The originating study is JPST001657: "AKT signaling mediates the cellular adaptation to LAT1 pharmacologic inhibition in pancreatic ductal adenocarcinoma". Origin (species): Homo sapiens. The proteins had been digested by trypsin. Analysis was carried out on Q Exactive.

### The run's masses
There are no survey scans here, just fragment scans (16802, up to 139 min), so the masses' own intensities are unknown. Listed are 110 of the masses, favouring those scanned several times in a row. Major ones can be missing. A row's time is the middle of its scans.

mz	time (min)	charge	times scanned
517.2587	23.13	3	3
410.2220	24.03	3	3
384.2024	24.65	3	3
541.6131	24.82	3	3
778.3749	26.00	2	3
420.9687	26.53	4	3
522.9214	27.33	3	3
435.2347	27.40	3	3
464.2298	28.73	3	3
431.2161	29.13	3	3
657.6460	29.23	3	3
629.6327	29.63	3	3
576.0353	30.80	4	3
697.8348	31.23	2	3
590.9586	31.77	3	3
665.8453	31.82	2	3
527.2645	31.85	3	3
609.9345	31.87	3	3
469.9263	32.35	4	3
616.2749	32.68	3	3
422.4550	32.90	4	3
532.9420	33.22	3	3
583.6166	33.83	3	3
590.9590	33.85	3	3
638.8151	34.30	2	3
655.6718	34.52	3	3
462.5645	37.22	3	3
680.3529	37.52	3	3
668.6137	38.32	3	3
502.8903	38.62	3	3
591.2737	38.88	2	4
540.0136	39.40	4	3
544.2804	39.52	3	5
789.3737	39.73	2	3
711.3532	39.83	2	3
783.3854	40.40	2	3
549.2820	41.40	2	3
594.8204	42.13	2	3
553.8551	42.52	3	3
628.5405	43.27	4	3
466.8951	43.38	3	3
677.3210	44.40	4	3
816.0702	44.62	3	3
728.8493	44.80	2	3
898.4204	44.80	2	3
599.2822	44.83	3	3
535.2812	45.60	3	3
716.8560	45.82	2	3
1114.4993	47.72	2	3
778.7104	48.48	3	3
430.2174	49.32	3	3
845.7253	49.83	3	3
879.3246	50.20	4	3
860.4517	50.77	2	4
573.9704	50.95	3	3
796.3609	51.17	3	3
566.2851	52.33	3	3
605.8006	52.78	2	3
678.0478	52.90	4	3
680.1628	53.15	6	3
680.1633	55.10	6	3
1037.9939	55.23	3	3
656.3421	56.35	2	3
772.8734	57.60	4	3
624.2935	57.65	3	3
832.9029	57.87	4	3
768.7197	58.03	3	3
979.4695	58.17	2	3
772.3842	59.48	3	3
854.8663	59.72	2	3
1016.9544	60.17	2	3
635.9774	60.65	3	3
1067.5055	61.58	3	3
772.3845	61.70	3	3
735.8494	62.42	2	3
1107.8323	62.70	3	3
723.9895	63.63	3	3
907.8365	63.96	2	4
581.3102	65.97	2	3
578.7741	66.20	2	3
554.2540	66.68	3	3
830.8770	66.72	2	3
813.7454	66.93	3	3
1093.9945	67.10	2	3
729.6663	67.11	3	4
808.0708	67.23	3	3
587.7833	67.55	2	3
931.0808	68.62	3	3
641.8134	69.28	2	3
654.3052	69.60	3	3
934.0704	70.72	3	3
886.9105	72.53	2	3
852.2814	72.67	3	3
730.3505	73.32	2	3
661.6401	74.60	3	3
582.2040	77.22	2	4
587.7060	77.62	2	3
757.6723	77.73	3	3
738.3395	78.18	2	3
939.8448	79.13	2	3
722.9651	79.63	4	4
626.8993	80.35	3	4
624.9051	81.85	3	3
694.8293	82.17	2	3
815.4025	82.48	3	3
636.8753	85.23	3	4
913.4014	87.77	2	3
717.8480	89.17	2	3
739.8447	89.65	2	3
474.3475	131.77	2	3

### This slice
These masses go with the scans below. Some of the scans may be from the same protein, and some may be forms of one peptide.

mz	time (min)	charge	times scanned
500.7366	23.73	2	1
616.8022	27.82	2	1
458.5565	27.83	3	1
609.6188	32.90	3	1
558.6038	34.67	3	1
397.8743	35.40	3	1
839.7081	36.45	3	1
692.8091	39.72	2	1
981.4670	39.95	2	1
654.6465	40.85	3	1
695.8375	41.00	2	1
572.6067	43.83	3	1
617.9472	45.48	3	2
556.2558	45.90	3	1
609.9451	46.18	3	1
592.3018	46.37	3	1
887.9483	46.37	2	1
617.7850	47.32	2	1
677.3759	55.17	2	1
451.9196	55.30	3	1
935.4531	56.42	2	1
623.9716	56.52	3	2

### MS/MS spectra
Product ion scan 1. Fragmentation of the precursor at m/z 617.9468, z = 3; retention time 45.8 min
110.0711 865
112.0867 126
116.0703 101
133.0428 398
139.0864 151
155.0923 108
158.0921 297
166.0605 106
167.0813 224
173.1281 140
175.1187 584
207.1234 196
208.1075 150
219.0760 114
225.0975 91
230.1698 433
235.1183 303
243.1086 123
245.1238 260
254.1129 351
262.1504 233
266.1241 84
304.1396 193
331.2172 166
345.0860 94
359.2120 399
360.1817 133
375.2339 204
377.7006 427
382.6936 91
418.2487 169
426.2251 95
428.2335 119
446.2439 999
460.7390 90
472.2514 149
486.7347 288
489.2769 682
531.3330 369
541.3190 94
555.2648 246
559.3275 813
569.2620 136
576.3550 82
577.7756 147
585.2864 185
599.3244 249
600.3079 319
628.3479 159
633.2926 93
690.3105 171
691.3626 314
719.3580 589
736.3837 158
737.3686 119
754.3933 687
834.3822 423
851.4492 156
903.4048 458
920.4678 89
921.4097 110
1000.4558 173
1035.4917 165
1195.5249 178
Shortlist:
1. [TMT6plex]-ESLC[Carbamidomethyl]DS[Phospho]PHQNLSR (prob. 0.99)
Protein: U2 snRNP-associated SURP motif-containing protein (U2SURP, O15042)
Peaks accounted for: 110.0711: imm H; 112.0867: imm R-NH3; 133.0428: imm C(cam); 158.0921: y1-NH3+; 175.1187: y1+; 207.1234: int. PH-CO; 230.1698: whole tag; 235.1183: int. PH; 243.1086: int. QN; 245.1238: y2-NH3+; 262.1504: y2+; 266.1241: int. HQ; 331.2172: a1+; 359.2120: b1+; 375.2339: y3+; 377.7006: y6++; 418.2487: a2+; 426.2251: y7++; 428.2335: b2-H2O+; 446.2439: b2+; 460.7390: y8-H3PO4++; 472.2514: y4-NH3+; 489.2769: y4+; 531.3330: a3+; 541.3190: b3-H2O+; 559.3275: b3+; 569.2620: b8-H3PO4++; 585.2864: precursor-H3PO4+++; 599.3244: y5-H2O+; 600.3079: y5-NH3+; 633.2926: b9-H3PO4++; 690.3105: b10-H3PO4++; 691.3626: a4+; 719.3580: b4+; 736.3837: y6-H2O+; 737.3686: y6-NH3+; 754.3933: y6+; 834.3822: b5+; 851.4492: y7+; 903.4048: b6-H3PO4+; 920.4678: y8-H3PO4+; 1000.4558: b7-H3PO4+; 1035.4917: y9-H3PO4+; 1195.5249: y10-H3PO4+

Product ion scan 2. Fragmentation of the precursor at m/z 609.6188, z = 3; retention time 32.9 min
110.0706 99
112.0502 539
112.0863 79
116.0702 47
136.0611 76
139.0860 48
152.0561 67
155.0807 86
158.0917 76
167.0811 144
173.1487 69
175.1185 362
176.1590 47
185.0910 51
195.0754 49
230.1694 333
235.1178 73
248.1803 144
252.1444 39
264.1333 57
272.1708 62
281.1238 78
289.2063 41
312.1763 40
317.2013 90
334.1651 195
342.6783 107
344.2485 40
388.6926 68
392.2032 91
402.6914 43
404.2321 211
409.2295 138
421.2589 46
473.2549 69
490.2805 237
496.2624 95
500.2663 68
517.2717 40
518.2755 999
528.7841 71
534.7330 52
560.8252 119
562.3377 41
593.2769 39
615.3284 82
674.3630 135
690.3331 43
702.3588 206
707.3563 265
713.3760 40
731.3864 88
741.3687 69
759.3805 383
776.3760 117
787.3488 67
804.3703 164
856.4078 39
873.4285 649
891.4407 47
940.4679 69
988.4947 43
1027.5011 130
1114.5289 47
Shortlist:
1. [TMT6plex]-SSNPSGPPS[Phospho]PNSPHR (prob. 0.99)
Protein: Serine/threonine-protein kinase MRCK beta (CDC42BPB, Q9Y5S2)
Peaks accounted for: 110.0706: imm H; 112.0863: imm R-NH3; 155.0807: int. GP; 158.0917: y1-NH3+; 167.0811: int. PS-H2O; 175.1185: y1+; 185.0910: int. PS; 230.1694: whole tag; 235.1178: int. PH; 289.2063: a1+; 312.1763: y2+; 317.2013: b1+; 388.6926: y7-H3PO4++; 392.2032: y3-NH3+; 404.2321: b2+; 409.2295: y3+; 490.2805: a3+; 496.2624: y4+; 500.2663: b3-H2O+; 518.2755: b3+; 534.7330: y9++; 593.2769: y5-NH3+; 615.3284: b4+; 674.3630: a5+; 690.3331: y6-NH3+; 702.3588: b5+; 707.3563: y6+; 731.3864: a6+; 741.3687: b6-H2O+; 759.3805: b6+; 776.3760: y7-H3PO4+; 873.4285: y8-H3PO4+; 1027.5011: y10-H3PO4+; 1114.5289: y11-H3PO4+

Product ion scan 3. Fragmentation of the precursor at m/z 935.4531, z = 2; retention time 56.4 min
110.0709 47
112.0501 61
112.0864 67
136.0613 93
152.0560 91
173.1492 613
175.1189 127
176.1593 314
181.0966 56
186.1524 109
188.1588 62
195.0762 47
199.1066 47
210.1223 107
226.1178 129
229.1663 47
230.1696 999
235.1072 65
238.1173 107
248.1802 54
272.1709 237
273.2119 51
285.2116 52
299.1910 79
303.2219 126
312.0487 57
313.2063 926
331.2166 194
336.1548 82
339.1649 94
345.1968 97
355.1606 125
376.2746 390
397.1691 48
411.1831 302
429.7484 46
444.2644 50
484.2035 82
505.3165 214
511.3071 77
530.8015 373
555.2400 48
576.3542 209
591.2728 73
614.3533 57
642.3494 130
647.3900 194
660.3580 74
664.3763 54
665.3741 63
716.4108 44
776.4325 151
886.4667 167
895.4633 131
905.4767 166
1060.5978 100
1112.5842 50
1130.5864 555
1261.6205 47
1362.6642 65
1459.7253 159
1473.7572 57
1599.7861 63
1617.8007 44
Shortlist:
1. [TMT6plex]-T[Phospho]PTMPQEEAAEK[TMT6plex] (prob. 0.99)
Protein: a variant or close relative of Cyclin-dependent kinase 12 (CDK12, Q9NYV4)
Peaks accounted for: 230.1696: whole tag; 355.1606: int. PQE; 376.2746: y1+; 411.1831: b1+; 484.2035: int. PQEE; 505.3165: y2+; 511.3071: b3-H3PO4+; 555.2400: int. PQEEA; 576.3542: y3+; 591.2728: b3-H2O+; 642.3494: b4-H3PO4+; 647.3900: y4+; 776.4325: y5+; 886.4667: precursor-H3PO4++; 905.4767: y6+; 1112.5842: y8-H2O+; 1130.5864: y8+; 1261.6205: y9+; 1362.6642: y10+; 1459.7253: y11+

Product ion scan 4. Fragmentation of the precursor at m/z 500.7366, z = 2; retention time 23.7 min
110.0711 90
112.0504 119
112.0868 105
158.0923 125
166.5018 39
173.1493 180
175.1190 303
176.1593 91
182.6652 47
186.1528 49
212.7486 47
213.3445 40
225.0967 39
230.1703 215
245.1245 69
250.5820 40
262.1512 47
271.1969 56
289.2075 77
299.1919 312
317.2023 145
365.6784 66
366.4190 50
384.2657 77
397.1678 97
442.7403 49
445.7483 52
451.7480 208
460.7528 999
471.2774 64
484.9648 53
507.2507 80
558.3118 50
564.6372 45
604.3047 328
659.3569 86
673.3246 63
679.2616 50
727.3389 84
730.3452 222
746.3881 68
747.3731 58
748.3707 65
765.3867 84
Shortlist:
1. [TMT6plex]-S[Phospho]PGSTSR (prob. 0.98)
Protein: Cyclin-dependent kinase 12 (CDK12, Q9NYV4)
Peaks accounted for: 112.0868: imm R-NH3; 158.0923: y1-NH3+; 175.1190: y1+; 230.1703: whole tag; 245.1245: y2-NH3+; 262.1512: y2+; 397.1678: b1+; 451.7480: precursor-H3PO4++; 507.2507: y5+; 604.3047: y6+

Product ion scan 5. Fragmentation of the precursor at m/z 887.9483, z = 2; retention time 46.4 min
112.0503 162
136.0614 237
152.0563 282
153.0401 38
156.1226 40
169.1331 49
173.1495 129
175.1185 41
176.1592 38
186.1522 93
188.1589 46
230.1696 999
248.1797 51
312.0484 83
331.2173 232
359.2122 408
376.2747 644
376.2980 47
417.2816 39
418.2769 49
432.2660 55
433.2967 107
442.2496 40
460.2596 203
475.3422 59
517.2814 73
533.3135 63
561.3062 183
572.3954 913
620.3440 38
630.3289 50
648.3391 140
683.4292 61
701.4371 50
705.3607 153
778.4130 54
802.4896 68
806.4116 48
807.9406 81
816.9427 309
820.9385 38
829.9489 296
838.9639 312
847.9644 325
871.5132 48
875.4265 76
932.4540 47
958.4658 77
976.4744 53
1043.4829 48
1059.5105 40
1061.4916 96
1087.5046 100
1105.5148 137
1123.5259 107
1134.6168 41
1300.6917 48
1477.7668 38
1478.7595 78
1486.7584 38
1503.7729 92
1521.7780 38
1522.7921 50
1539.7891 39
Shortlist:
1. [TMT6plex]-ETTSGTS[Phospho]TEPVK[TMT6plex] (prob. 0.95)
Protein: Cyclin-dependent kinase 12 (CDK12, Q9NYV4)
Peaks accounted for: 230.1696: whole tag; 331.2173: a1+; 359.2122: b1+; 376.2747: y1+; 432.2660: a2+; 442.2496: b2-H2O+; 460.2596: b2+; 475.3422: y2+; 533.3135: a3+; 561.3062: b3+; 572.3954: y3+; 620.3440: a4+; 630.3289: b4-H2O+; 648.3391: b4+; 683.4292: y4-H2O+; 701.4371: y4+; 705.3607: b5+; 778.4130: a6+; 802.4896: y5+; 806.4116: b6+; 838.9639: precursor-H3PO4++; 871.5132: y6-H3PO4+; 875.4265: b7-H3PO4+; 976.4744: b8-H3PO4+; 1105.5148: b9-H3PO4+

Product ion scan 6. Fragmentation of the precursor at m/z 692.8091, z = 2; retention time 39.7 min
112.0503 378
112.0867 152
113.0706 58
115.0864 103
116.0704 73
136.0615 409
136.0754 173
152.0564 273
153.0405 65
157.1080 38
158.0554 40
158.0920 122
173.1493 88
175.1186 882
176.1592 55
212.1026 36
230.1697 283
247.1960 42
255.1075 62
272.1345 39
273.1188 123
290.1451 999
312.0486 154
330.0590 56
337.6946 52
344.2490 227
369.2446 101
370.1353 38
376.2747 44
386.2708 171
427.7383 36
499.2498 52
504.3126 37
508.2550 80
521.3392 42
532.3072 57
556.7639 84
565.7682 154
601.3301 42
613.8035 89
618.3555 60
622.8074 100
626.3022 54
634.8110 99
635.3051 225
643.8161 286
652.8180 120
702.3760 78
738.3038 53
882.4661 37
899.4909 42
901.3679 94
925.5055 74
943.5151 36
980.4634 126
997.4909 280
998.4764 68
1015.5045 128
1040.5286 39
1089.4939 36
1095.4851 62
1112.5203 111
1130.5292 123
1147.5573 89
Shortlist:
1. [TMT6plex]-RYS[Phospho]TYDDR (prob. 0.75)
2. [TMT6plex]-RYST[Phospho]YDDR (prob. 0.20)
The site of the modification is ambiguous.
Protein: BTB/POZ domain-containing adapter for CUL3-mediated RhoA degradation protein 2 (TNFAIP1, Q13829)
Peaks accounted for, taking the likeliest candidate: 112.0867: imm R-NH3; 136.0754: imm Y; 157.1080: y1-H2O+; 158.0920: y1-NH3+; 175.1186: y1+; 230.1697: whole tag; 272.1345: y2-H2O+; 273.1188: y2-NH3+; 290.1451: y2+; 386.2708: b1+; 499.2498: b6-H3PO4++; 521.3392: a2+; 532.3072: b2-NH3+; 556.7639: b7-H3PO4++; 618.3555: b3-H3PO4+; 643.8161: precursor-H3PO4++; 738.3038: y6-H3PO4+; 882.4661: b5-H3PO4+; 901.3679: y7-H3PO4+; 997.4909: b6-H3PO4+; 1112.5203: b7-H3PO4+

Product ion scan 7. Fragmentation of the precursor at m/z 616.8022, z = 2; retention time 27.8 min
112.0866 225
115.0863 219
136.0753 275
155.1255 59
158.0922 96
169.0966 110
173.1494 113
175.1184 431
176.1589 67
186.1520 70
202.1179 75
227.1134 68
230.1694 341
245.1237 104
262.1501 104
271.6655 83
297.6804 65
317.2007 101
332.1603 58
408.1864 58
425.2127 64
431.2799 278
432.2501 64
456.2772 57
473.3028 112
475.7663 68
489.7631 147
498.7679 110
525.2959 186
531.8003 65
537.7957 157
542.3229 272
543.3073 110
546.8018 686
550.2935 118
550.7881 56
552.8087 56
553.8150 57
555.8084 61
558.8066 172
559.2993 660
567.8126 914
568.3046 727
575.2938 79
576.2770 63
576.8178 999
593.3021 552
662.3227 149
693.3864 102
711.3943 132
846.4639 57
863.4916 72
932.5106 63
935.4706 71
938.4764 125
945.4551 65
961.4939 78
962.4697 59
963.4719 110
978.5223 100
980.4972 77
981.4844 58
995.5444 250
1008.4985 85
Shortlist:
1. [TMT6plex]-SRS[Phospho]PAYSR (prob. 0.99)
Protein: Cyclin-dependent kinase 12 (CDK12, Q9NYV4)
Peaks accounted for: 112.0866: imm R-NH3; 136.0753: imm Y; 158.0922: y1-NH3+; 175.1184: y1+; 230.1694: whole tag; 245.1237: y2-NH3+; 262.1501: y2+; 317.2007: b1+; 332.1603: int. PAY; 408.1864: y3-NH3+; 425.2127: y3+; 456.2772: b2-NH3+; 473.3028: b2+; 542.3229: b3-H3PO4+; 567.8126: precursor-H3PO4++; 575.2938: y5-H2O+; 576.2770: y5-NH3+; 593.3021: y5+; 662.3227: y6-H3PO4+

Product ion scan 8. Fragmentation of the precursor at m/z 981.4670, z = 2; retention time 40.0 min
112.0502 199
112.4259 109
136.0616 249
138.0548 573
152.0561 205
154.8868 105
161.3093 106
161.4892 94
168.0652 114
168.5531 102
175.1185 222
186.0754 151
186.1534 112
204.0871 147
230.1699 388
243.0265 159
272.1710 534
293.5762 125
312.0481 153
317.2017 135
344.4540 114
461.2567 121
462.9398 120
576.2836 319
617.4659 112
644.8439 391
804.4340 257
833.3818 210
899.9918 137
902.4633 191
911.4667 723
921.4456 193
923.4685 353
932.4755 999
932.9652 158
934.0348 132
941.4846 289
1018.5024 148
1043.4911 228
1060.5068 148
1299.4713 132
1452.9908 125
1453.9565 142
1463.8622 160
Shortlist:
1. [TMT6plex]-SGSDAGEARPPTPAS[Phospho]PR (prob. 0.80)
2. [TMT6plex]-SGSDAGEARPPT[Phospho]PASPR (prob. 0.05)
The site of the modification is ambiguous.
Protein: Signal-induced proliferation-associated protein 1 (SIPA1, Q96FS4)
Peaks accounted for, taking the likeliest candidate: 175.1185: y1+; 230.1699: whole tag; 272.1710: y2+; 317.2017: b1+; 461.2567: b3+; 576.2836: b4+; 644.8439: y13-H3PO4++; 804.4340: y8-H3PO4+; 833.3818: b7+; 932.4755: precursor-H3PO4++; 1043.4911: b9-NH3+

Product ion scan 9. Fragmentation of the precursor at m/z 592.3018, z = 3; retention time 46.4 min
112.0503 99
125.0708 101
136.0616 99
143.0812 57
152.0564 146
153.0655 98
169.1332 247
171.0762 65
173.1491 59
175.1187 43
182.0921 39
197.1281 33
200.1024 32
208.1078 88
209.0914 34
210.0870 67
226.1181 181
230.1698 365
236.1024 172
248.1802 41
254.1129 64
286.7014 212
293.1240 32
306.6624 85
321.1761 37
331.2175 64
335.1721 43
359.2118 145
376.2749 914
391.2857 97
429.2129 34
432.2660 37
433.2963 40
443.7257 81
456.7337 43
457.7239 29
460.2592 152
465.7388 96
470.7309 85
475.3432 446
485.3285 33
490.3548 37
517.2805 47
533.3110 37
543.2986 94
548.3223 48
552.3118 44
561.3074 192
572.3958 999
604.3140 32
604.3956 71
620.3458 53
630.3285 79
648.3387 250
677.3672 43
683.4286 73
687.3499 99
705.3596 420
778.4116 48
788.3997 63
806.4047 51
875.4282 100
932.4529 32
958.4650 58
Same neutral mass as scan 5, at another charge and at about the same time. The peaks in common include that scan's b2+, b3+, b4+, b5+, b6+, y1+, y2+ and y3+.
Shortlist:
1. [TMT6plex]-ETTSGTS[Phospho]TEPVK[TMT6plex] (prob. 0.65)
2. [TMT6plex]-ETTSGTST[Phospho]EPVK[TMT6plex] (prob. 0.30)
The site of the modification is ambiguous.
Protein: Cyclin-dependent kinase 12 (CDK12, Q9NYV4)
Peaks accounted for, taking the likeliest candidate: 169.1332: int. PV-CO; 197.1281: int. PV; 230.1698: whole tag; 286.7014: y3++; 331.2175: a1+; 359.2118: b1+; 376.2749: y1+; 432.2660: a2+; 460.2592: b2+; 475.3432: y2+; 533.3110: a3+; 543.2986: b3-H2O+; 561.3074: b3+; 572.3958: y3+; 620.3458: a4+; 630.3285: b4-H2O+; 648.3387: b4+; 677.3672: a5+; 683.4286: y4-H2O+; 687.3499: b5-H2O+; 705.3596: b5+; 778.4116: a6+; 788.3997: b6-H2O+; 806.4047: b6+; 875.4282: b7-H3PO4+

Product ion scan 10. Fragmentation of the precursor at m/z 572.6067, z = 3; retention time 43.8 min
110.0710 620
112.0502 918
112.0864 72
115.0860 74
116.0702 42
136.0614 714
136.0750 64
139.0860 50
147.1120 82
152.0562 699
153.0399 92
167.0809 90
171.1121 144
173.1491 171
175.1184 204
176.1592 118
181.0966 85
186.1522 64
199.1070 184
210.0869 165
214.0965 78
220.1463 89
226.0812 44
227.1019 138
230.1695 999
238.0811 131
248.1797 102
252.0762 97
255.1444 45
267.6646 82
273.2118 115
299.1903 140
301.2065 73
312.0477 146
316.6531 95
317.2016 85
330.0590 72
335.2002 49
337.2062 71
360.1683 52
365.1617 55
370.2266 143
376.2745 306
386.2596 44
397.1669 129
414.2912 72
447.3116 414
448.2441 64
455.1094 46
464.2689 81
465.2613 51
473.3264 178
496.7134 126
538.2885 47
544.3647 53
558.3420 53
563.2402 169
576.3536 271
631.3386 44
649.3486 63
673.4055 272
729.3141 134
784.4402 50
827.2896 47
Shortlist:
1. [TMT6plex]-S[Phospho]PS[Phospho]PSPTPEAK[TMT6plex] (prob. 0.80)
2. [TMT6plex]-S[Phospho]PSPS[Phospho]PTPEAK[TMT6plex] (prob. 0.05)
The site of the modification is ambiguous.
Protein: SWI/SNF complex subunit SMARCC2 (SMARCC2, Q8TAQ2)
Peaks accounted for, taking the likeliest candidate: 230.1695: whole tag; 337.2062: y4++; 376.2745: y1+; 397.1669: b1+; 447.3116: y2+; 558.3420: y3-H2O+; 563.2402: b3-H3PO4+; 576.3536: y3+; 673.4055: y4+; 827.2896: b5-H2O+

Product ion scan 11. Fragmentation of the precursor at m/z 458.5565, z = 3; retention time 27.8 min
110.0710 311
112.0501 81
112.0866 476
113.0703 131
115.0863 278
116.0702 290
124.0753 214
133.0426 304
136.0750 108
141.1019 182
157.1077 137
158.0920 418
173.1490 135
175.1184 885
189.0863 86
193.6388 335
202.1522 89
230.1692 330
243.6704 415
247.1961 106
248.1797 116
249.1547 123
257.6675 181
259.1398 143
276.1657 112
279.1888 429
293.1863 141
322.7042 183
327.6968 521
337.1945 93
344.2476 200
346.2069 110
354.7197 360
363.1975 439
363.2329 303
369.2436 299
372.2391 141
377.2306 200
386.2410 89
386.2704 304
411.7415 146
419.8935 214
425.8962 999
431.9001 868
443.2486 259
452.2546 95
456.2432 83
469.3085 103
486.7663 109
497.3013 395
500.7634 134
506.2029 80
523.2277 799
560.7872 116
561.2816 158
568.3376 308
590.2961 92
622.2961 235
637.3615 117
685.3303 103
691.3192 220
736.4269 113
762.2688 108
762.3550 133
Shortlist:
1. [TMT6plex]-RQAS[Phospho]VC[Carbamidomethyl]STR (prob. 0.99)
Protein: Bridge-like lipid transfer protein family member 1 (BLTP1, Q2LD37)
Peaks accounted for: 112.0866: imm R-NH3; 133.0426: imm C(cam); 157.1077: y1-H2O+; 158.0920: y1-NH3+; 175.1184: y1+; 189.0863: int. ST; 193.6388: b1++; 230.1692: whole tag; 249.1547: b2-NH3++; 257.6675: b2++; 259.1398: y2-NH3+; 276.1657: y2+; 293.1863: b3++; 327.6968: b4-H3PO4++; 363.1975: y3+; 377.2306: b5-H3PO4++; 386.2704: b1+; 425.8962: precursor-H3PO4+++; 497.3013: b2-NH3+; 500.7634: b7-H3PO4++; 506.2029: y4-NH3+; 523.2277: y4+; 568.3376: b3-NH3+; 622.2961: y5+; 691.3192: y6-H3PO4+; 762.3550: y7-H3PO4+

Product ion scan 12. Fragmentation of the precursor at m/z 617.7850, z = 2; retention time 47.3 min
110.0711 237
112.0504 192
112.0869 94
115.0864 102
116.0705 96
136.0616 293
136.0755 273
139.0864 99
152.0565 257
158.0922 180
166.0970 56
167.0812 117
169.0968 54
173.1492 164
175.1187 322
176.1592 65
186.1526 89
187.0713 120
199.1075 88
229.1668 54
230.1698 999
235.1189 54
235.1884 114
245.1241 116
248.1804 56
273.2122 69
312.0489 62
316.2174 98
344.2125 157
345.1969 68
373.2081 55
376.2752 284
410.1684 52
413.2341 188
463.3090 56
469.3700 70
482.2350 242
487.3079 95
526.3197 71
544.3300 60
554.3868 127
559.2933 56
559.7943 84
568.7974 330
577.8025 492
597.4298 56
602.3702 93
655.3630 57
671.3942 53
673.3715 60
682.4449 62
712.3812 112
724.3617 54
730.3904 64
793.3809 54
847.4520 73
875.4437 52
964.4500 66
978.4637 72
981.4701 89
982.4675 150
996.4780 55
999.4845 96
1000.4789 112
Shortlist:
1. [TMT6plex]-NS[Phospho]LEGYSR (prob. 0.99)
Protein: Putative RNA-binding protein 15B (RBM15B, Q8NDT2)
Peaks accounted for: 112.0869: imm R-NH3; 136.0755: imm Y; 158.0922: y1-NH3+; 175.1187: y1+; 230.1698: whole tag; 245.1241: y2-NH3+; 316.2174: a1+; 344.2125: b1+; 413.2341: b2-H3PO4+; 482.2350: y4+; 526.3197: b3-H3PO4+; 568.7974: precursor-H3PO4++; 655.3630: b4-H3PO4+; 712.3812: b5-H3PO4+; 724.3617: y6+; 793.3809: y7-H3PO4+; 875.4437: b6-H3PO4+

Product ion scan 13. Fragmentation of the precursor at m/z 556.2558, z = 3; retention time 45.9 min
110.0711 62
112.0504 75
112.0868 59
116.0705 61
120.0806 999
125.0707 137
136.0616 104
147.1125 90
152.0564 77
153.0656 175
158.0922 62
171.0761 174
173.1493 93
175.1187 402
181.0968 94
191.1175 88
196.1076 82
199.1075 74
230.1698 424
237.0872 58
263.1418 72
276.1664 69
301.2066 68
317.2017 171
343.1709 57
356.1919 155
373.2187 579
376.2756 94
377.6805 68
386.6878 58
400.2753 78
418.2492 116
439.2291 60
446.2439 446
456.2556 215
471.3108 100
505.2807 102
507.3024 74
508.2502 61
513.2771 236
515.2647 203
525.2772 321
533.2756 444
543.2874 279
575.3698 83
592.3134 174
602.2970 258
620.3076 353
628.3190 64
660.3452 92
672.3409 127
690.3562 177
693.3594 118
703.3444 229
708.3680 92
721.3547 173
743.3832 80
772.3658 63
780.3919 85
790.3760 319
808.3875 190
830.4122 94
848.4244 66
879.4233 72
Shortlist:
1. [TMT6plex]-SESSTSAFST[Phospho]PTR (prob. 0.95)
Protein: PH-interacting protein (PHIP, Q8WWQ0)
Peaks accounted for: 112.0868: imm R-NH3; 120.0806: imm F; 158.0922: y1-NH3+; 175.1187: y1+; 181.0968: int. PT-H2O; 199.1075: int. PT; 230.1698: whole tag; 276.1664: y2+; 317.2017: b1+; 356.1919: y3-NH3+; 373.2187: y3+; 418.2492: a2+; 446.2439: b2+; 456.2556: y4-H3PO4+; 505.2807: a3+; 515.2647: b3-H2O+; 533.2756: b3+; 543.2874: y5-H3PO4+; 592.3134: a4+; 602.2970: b4-H2O+; 620.3076: b4+; 690.3562: y6-H3PO4+; 693.3594: a5+; 703.3444: b5-H2O+; 721.3547: b5+; 780.3919: a6+; 790.3760: b6-H2O+; 808.3875: b6+; 848.4244: y8-H3PO4+; 879.4233: b7+

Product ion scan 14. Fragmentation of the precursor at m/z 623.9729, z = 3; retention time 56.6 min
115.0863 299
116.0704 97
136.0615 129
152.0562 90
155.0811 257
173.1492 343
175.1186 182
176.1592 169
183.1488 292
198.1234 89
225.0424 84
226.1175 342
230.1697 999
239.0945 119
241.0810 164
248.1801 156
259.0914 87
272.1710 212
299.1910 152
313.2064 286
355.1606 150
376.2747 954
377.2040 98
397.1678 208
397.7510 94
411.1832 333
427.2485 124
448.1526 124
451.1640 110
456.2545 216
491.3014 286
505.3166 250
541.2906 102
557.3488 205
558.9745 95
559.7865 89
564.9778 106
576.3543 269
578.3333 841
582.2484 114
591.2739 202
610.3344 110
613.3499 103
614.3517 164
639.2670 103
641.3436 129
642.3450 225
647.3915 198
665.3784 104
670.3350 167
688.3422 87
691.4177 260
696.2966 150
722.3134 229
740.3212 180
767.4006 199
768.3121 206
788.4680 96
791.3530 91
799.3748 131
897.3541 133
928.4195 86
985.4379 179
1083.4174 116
Same neutral mass as scan 3, at another charge and at about the same time. Recurring here: scan 3's b1+, y1+, y2+, y3+ and y4+.
Shortlist:
1. [TMT6plex]-T[Phospho]PTMPQEEAAEK[TMT6plex] (prob. 0.99)
Protein: a variant or close relative of Cyclin-dependent kinase 12 (CDK12, Q9NYV4)
Peaks accounted for: 230.1697: whole tag; 355.1606: int. PQE; 376.2747: y1+; 411.1832: b1+; 505.3166: y2+; 576.3543: y3+; 591.2739: b3-H2O+; 642.3450: b4-H3PO4+; 647.3915: y4+; 722.3134: b4-H2O+; 740.3212: b4+

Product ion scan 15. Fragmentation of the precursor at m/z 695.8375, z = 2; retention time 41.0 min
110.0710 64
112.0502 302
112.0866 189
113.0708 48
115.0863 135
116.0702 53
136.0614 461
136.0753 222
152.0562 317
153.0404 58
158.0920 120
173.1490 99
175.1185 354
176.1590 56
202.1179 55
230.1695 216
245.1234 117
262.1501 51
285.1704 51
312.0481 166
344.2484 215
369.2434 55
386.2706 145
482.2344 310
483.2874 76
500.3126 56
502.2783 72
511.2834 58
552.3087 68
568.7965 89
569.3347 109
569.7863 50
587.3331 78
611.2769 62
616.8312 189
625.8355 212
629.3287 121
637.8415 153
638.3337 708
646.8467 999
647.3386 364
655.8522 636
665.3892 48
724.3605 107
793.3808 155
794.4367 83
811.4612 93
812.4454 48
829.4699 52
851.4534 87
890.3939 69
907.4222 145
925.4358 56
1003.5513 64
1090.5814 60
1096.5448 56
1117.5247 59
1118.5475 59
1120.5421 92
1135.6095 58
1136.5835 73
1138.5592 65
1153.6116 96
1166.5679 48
Against scan 12, this peptide measures about 156.11 Da heavier. Shared peaks include that scan's y1+, y4+ and y6+. Shifted by that mass: that scan's b1+ to 500.3126 (b2+ here).
Shortlist:
1. [TMT6plex]-RNS[Phospho]LEGYSR (prob. 0.99)
Protein: Putative RNA-binding protein 15B (RBM15B, Q8NDT2)
Peaks accounted for: 112.0866: imm R-NH3; 136.0753: imm Y; 158.0920: y1-NH3+; 175.1185: y1+; 230.1695: whole tag; 245.1234: y2-NH3+; 262.1501: y2+; 386.2706: b1+; 482.2344: y4+; 483.2874: b2-NH3+; 500.3126: b2+; 569.3347: b3-H3PO4+; 611.2769: y5+; 646.8467: precursor-H3PO4++; 724.3605: y6+; 793.3808: y7-H3PO4+; 811.4612: b5-H3PO4+; 907.4222: y8-H3PO4+

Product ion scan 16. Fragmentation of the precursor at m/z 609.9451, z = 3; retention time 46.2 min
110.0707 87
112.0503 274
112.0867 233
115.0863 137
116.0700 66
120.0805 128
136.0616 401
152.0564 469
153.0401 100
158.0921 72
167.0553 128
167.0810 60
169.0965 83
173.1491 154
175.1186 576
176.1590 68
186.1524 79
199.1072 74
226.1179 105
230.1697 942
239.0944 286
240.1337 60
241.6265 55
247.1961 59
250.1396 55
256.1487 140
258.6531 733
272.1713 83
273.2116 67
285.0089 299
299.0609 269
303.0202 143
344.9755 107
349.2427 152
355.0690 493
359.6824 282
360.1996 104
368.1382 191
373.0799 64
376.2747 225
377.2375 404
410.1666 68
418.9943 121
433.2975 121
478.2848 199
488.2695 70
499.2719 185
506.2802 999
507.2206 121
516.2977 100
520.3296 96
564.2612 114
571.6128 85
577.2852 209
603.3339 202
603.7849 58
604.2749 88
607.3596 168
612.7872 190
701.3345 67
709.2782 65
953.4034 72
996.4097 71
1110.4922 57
Shortlist:
1. [TMT6plex]-FEPPQS[Phospho]DSDGQRR (prob. 0.98)
Protein: U2 snRNP-associated SURP motif-containing protein (U2SURP, O15042)
Peaks accounted for: 112.0867: imm R-NH3; 120.0805: imm F; 158.0921: y1-NH3+; 175.1186: y1+; 226.1179: int. PQ; 230.1697: whole tag; 250.1396: y4-NH3++; 258.6531: y4++; 349.2427: a1+; 359.6824: y6++; 377.2375: b1+; 478.2848: a2+; 488.2695: b2-H2O+; 499.2719: y4-NH3+; 506.2802: b2+; 516.2977: y4+; 564.2612: y10-H3PO4++; 577.2852: precursor-H3PO4+++; 603.3339: b3+; 604.2749: precursor-NH3+++; 612.7872: y11-H3PO4++; 701.3345: y6-NH3+

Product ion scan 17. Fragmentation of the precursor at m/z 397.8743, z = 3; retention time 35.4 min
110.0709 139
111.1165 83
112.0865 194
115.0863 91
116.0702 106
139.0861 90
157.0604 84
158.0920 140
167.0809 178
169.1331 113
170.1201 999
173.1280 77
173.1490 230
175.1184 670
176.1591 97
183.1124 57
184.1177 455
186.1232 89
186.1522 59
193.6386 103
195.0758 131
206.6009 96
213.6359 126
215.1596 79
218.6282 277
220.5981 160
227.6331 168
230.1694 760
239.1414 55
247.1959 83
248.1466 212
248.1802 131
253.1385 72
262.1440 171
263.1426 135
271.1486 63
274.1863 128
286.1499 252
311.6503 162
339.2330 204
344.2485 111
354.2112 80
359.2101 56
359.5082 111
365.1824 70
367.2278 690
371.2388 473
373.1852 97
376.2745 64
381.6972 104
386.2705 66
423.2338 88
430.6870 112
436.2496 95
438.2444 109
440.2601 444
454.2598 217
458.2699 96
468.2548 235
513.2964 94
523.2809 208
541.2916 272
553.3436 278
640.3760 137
Shortlist:
1. [TMT6plex]-HSSIS[Phospho]PVR (prob. 0.98)
Protein: Cyclin-dependent kinase 12 (CDK12, Q9NYV4)
Peaks accounted for: 110.0709: imm H; 112.0865: imm R-NH3; 158.0920: y1-NH3+; 175.1184: y1+; 184.1177: b1++; 186.1232: y3++; 218.6282: b2-H2O++; 227.6331: b2++; 230.1694: whole tag; 262.1440: b3-H2O++; 271.1486: b3++; 274.1863: y2+; 339.2330: a1+; 354.2112: y3-NH3+; 367.2278: b1+; 371.2388: y3+; 436.2496: b2-H2O+; 440.2601: y4-H3PO4+; 454.2598: b2+; 513.2964: a3+; 523.2809: b3-H2O+; 541.2916: b3+; 553.3436: y5-H3PO4+; 640.3760: y6-H3PO4+

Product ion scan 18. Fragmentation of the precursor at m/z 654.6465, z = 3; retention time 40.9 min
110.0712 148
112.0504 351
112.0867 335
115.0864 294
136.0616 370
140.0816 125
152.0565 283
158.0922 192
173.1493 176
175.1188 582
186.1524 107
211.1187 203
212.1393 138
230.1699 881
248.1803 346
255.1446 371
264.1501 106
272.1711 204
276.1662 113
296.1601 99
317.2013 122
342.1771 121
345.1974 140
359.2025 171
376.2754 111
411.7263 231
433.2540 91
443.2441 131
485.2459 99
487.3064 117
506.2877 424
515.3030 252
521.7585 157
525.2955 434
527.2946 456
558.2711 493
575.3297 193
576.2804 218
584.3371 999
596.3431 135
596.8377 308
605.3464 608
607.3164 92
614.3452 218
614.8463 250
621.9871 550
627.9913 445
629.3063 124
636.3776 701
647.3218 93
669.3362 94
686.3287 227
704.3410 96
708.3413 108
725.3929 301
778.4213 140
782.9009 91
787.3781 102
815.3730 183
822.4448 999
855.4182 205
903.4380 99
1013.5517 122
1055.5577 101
Shortlist:
1. [TMT6plex]-SGS[Phospho]DAGEARPPTPASPR (prob. 0.95)
Protein: Signal-induced proliferation-associated protein 1 (SIPA1, Q96FS4)
Peaks accounted for: 112.0867: imm R-NH3; 158.0922: y1-NH3+; 175.1188: y1+; 230.1699: whole tag; 255.1446: y2-NH3+; 264.1501: y5++; 272.1711: y2+; 296.1601: int. PPT; 317.2013: b1+; 342.1771: y3-NH3+; 359.2025: y3+; 411.7263: y8++; 443.2441: b3-H3PO4+; 521.7585: b9-H3PO4++; 525.2955: y10++; 527.2946: y5+; 558.2711: b4-H3PO4+; 621.9871: precursor-H3PO4+++; 629.3063: b5-H3PO4+; 669.3362: b12-H3PO4++; 686.3287: b6-H3PO4+; 725.3929: y7+; 815.3730: b7-H3PO4+; 822.4448: y8+

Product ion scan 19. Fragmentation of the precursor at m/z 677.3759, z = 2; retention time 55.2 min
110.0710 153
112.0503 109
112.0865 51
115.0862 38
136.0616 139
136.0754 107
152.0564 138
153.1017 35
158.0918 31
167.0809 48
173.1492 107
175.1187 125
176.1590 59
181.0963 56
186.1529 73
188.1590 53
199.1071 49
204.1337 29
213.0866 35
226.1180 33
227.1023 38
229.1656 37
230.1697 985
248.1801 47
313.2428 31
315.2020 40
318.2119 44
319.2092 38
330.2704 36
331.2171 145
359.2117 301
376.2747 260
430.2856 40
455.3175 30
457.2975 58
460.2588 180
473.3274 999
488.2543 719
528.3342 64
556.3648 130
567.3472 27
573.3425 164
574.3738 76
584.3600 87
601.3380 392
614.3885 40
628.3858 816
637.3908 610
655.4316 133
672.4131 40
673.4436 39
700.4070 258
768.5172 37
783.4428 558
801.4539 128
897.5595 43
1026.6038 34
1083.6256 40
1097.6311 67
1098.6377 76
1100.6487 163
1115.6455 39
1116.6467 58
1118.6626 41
Shortlist:
1. [TMT6plex]-EEIVT[Phospho]PK[TMT6plex] (prob. 0.99)
Protein: Cyclin-dependent kinase 12 (CDK12, Q9NYV4)
Peaks accounted for: 230.1697: whole tag; 331.2171: a1+; 359.2117: b1+; 376.2747: y1+; 455.3175: y2-H2O+; 460.2588: a2+; 473.3274: y2+; 488.2543: b2+; 556.3648: y3-H3PO4+; 573.3425: a3+; 601.3380: b3+; 628.3858: precursor-H3PO4++; 655.4316: y4-H3PO4+; 672.4131: a4+; 700.4070: b4+; 768.5172: y5-H3PO4+; 783.4428: b5-H3PO4+; 897.5595: y6-H3PO4+

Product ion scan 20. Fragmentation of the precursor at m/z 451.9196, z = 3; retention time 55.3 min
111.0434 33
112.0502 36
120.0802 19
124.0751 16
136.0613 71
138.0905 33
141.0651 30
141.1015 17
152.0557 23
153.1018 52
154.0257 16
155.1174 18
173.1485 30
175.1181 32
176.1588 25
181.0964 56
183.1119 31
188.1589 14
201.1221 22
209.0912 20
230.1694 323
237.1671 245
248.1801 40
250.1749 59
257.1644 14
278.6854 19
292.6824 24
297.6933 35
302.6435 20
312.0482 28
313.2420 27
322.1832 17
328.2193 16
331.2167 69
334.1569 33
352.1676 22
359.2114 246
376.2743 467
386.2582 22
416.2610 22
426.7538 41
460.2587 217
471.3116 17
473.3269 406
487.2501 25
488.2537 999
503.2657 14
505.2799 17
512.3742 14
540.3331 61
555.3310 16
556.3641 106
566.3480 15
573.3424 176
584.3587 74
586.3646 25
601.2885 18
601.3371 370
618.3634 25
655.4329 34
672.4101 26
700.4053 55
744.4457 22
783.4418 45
The same neutral mass as scan 19, in a different charge state and at about the same time. The peaks in common include scan 19's b1+, b2+, b3+, b4+, y1+ and y2+.
Shortlist:
1. [TMT6plex]-EEIVT[Phospho]PK[TMT6plex] (prob. 0.99)
Protein: Cyclin-dependent kinase 12 (CDK12, Q9NYV4)
Peaks accounted for: 230.1694: whole tag; 237.1671: y2++; 278.6854: y3-H3PO4++; 328.2193: y4-H3PO4++; 331.2167: a1+; 359.2114: b1+; 376.2743: y1+; 460.2587: a2+; 473.3269: y2+; 488.2537: b2+; 556.3641: y3-H3PO4+; 573.3424: a3+; 601.3371: b3+; 655.4329: y4-H3PO4+; 672.4101: a4+; 700.4053: b4+; 783.4418: b5-H3PO4+

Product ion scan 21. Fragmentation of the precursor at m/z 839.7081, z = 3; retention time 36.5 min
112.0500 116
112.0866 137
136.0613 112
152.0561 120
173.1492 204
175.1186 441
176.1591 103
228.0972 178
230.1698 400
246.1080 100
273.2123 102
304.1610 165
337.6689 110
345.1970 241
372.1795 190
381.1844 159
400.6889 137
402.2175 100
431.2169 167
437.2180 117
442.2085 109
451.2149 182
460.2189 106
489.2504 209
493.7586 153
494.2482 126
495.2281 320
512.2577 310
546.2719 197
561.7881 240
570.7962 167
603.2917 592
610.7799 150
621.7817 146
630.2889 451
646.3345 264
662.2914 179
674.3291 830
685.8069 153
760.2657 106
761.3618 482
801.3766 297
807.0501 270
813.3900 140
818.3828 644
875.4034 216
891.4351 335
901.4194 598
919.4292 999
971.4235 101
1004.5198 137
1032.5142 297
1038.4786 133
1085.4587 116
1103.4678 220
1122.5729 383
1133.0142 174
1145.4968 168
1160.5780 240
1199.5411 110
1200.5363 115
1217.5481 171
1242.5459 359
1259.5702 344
Shortlist:
1. [TMT6plex]-DGSGGASGTLQPS[Phospho]SGGGSSNSRER (prob. 0.35)
2. [TMT6plex]-DGSGGASGTLQPSS[Phospho]GGGSSNSRER (prob. 0.20)
3. [TMT6plex]-DGSGGASGTLQPSSGGGSS[Phospho]NSRER (prob. 0.15)
4. [TMT6plex]-DGSGGASGTLQPSSGGGSSNS[Phospho]RER (prob. 0.15)
The site of the modification is ambiguous.
Protein: Cyclin-dependent kinase 12 (CDK12, Q9NYV4)
Peaks accounted for, taking the likeliest candidate: 112.0866: imm R-NH3; 175.1186: y1+; 228.0972: int. SGT-H2O; 230.1698: whole tag; 246.1080: int. SGT; 304.1610: y2+; 345.1970: b1+; 402.2175: b2+; 489.2504: b3+; 546.2719: b4+; 603.2917: b5+; 630.2889: y13-H3PO4++; 646.3345: a6+; 674.3291: b6+; 761.3618: b7+; 801.3766: y16-H3PO4++; 807.0501: precursor-H3PO4+++; 818.3828: b8+; 875.4034: y8-NH3+; 891.4351: a9+; 901.4194: b9-H2O+; 919.4292: b9+; 1004.5198: a10+; 1032.5142: b10+; 1160.5780: b11+; 1259.5702: y13-H3PO4+

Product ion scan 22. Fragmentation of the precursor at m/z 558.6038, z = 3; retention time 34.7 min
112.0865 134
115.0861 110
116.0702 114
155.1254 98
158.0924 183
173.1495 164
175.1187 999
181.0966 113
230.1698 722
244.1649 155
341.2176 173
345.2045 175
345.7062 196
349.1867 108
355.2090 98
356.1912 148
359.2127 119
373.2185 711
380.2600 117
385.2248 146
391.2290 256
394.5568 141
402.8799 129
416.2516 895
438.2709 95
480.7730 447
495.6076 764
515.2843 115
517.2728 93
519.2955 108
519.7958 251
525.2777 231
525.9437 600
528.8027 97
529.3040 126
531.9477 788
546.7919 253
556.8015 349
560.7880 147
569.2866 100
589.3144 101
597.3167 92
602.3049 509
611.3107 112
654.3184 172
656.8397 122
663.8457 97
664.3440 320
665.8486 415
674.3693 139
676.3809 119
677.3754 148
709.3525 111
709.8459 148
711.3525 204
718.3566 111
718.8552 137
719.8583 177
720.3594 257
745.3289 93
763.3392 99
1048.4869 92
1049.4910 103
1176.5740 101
Shortlist:
1. [TMT6plex]-EK[TMT6plex]DEC[Carbamidomethyl]T[Phospho]PTR (prob. 0.99)
Protein: U2 snRNP-associated SURP motif-containing protein (U2SURP, O15042)
Peaks accounted for: 112.0865: imm R-NH3; 158.0924: y1-NH3+; 175.1187: y1+; 230.1698: whole tag; 355.2090: y3-H2O+; 356.1912: y3-NH3+; 359.2127: b1+; 373.2185: y3+; 416.2516: b3++; 480.7730: b4++; 525.9437: precursor-H3PO4+++; 560.7880: b5++; 602.3049: b6-H3PO4++; 745.3289: y6-H3PO4+

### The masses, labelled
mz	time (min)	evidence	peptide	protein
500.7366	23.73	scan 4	[TMT6plex]-S[Phospho]PGSTSR	CDK12
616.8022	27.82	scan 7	[TMT6plex]-SRS[Phospho]PAYSR	CDK12
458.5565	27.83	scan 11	[TMT6plex]-RQAS[Phospho]VC[Carbamidomethyl]STR	BLTP1
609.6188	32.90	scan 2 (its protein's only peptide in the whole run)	[TMT6plex]-SSNPSGPPS[Phospho]PNSPHR	CDC42BPB (rests on one peptide)
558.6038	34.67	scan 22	[TMT6plex]-EK[TMT6plex]DEC[Carbamidomethyl]T[Phospho]PTR	U2SURP
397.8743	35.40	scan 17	[TMT6plex]-HSSIS[Phospho]PVR	CDK12
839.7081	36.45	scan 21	[TMT6plex]-DGSGGASGTLQPS[Phospho]SGGGSSNSRER (site uncertain)	CDK12
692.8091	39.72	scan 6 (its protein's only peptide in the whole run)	[TMT6plex]-RYS[Phospho]TYDDR (site uncertain)	TNFAIP1 (rests on one peptide)
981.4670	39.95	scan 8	[TMT6plex]-SGSDAGEARPPTPAS[Phospho]PR (site uncertain)	SIPA1
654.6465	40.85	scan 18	[TMT6plex]-SGS[Phospho]DAGEARPPTPASPR	SIPA1
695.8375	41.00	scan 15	[TMT6plex]-RNS[Phospho]LEGYSR	RBM15B
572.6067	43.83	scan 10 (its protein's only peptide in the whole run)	[TMT6plex]-S[Phospho]PS[Phospho]PSPTPEAK[TMT6plex] (site uncertain)	SMARCC2 (rests on one peptide)
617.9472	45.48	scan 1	[TMT6plex]-ESLC[Carbamidomethyl]DS[Phospho]PHQNLSR	U2SURP
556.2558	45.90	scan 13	[TMT6plex]-SESSTSAFST[Phospho]PTR	PHIP
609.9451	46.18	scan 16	[TMT6plex]-FEPPQS[Phospho]DSDGQRR	U2SURP
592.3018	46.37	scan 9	[TMT6plex]-ETTSGTS[Phospho]TEPVK[TMT6plex] (site uncertain)	CDK12
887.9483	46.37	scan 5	[TMT6plex]-ETTSGTS[Phospho]TEPVK[TMT6plex]	CDK12
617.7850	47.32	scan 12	[TMT6plex]-NS[Phospho]LEGYSR	RBM15B
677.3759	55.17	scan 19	[TMT6plex]-EEIVT[Phospho]PK[TMT6plex]	CDK12
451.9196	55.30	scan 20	[TMT6plex]-EEIVT[Phospho]PK[TMT6plex]	CDK12
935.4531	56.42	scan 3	[TMT6plex]-T[Phospho]PTMPQEEAAEK[TMT6plex]	a variant or close relative of CDK12
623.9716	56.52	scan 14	[TMT6plex]-T[Phospho]PTMPQEEAAEK[TMT6plex]	a variant or close relative of CDK12

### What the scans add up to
- Scans 1, 16 and 22: 3 peptides of U2 snRNP-associated SURP motif-containing protein (U2SURP, O15042). These scans cover residues 62-74, 231-243 and 914-922 of its 1029 residues.
- Scans 3, 4, 5, 7, 9, 14, 17, 19, 20 and 21: 7 peptides of Cyclin-dependent kinase 12 (CDK12, Q9NYV4) or of its close relatives.
- Scans 12 and 15: 2 peptides of Putative RNA-binding protein 15B (RBM15B, Q8NDT2). These scans cover residues 560-568 of its 890 residues.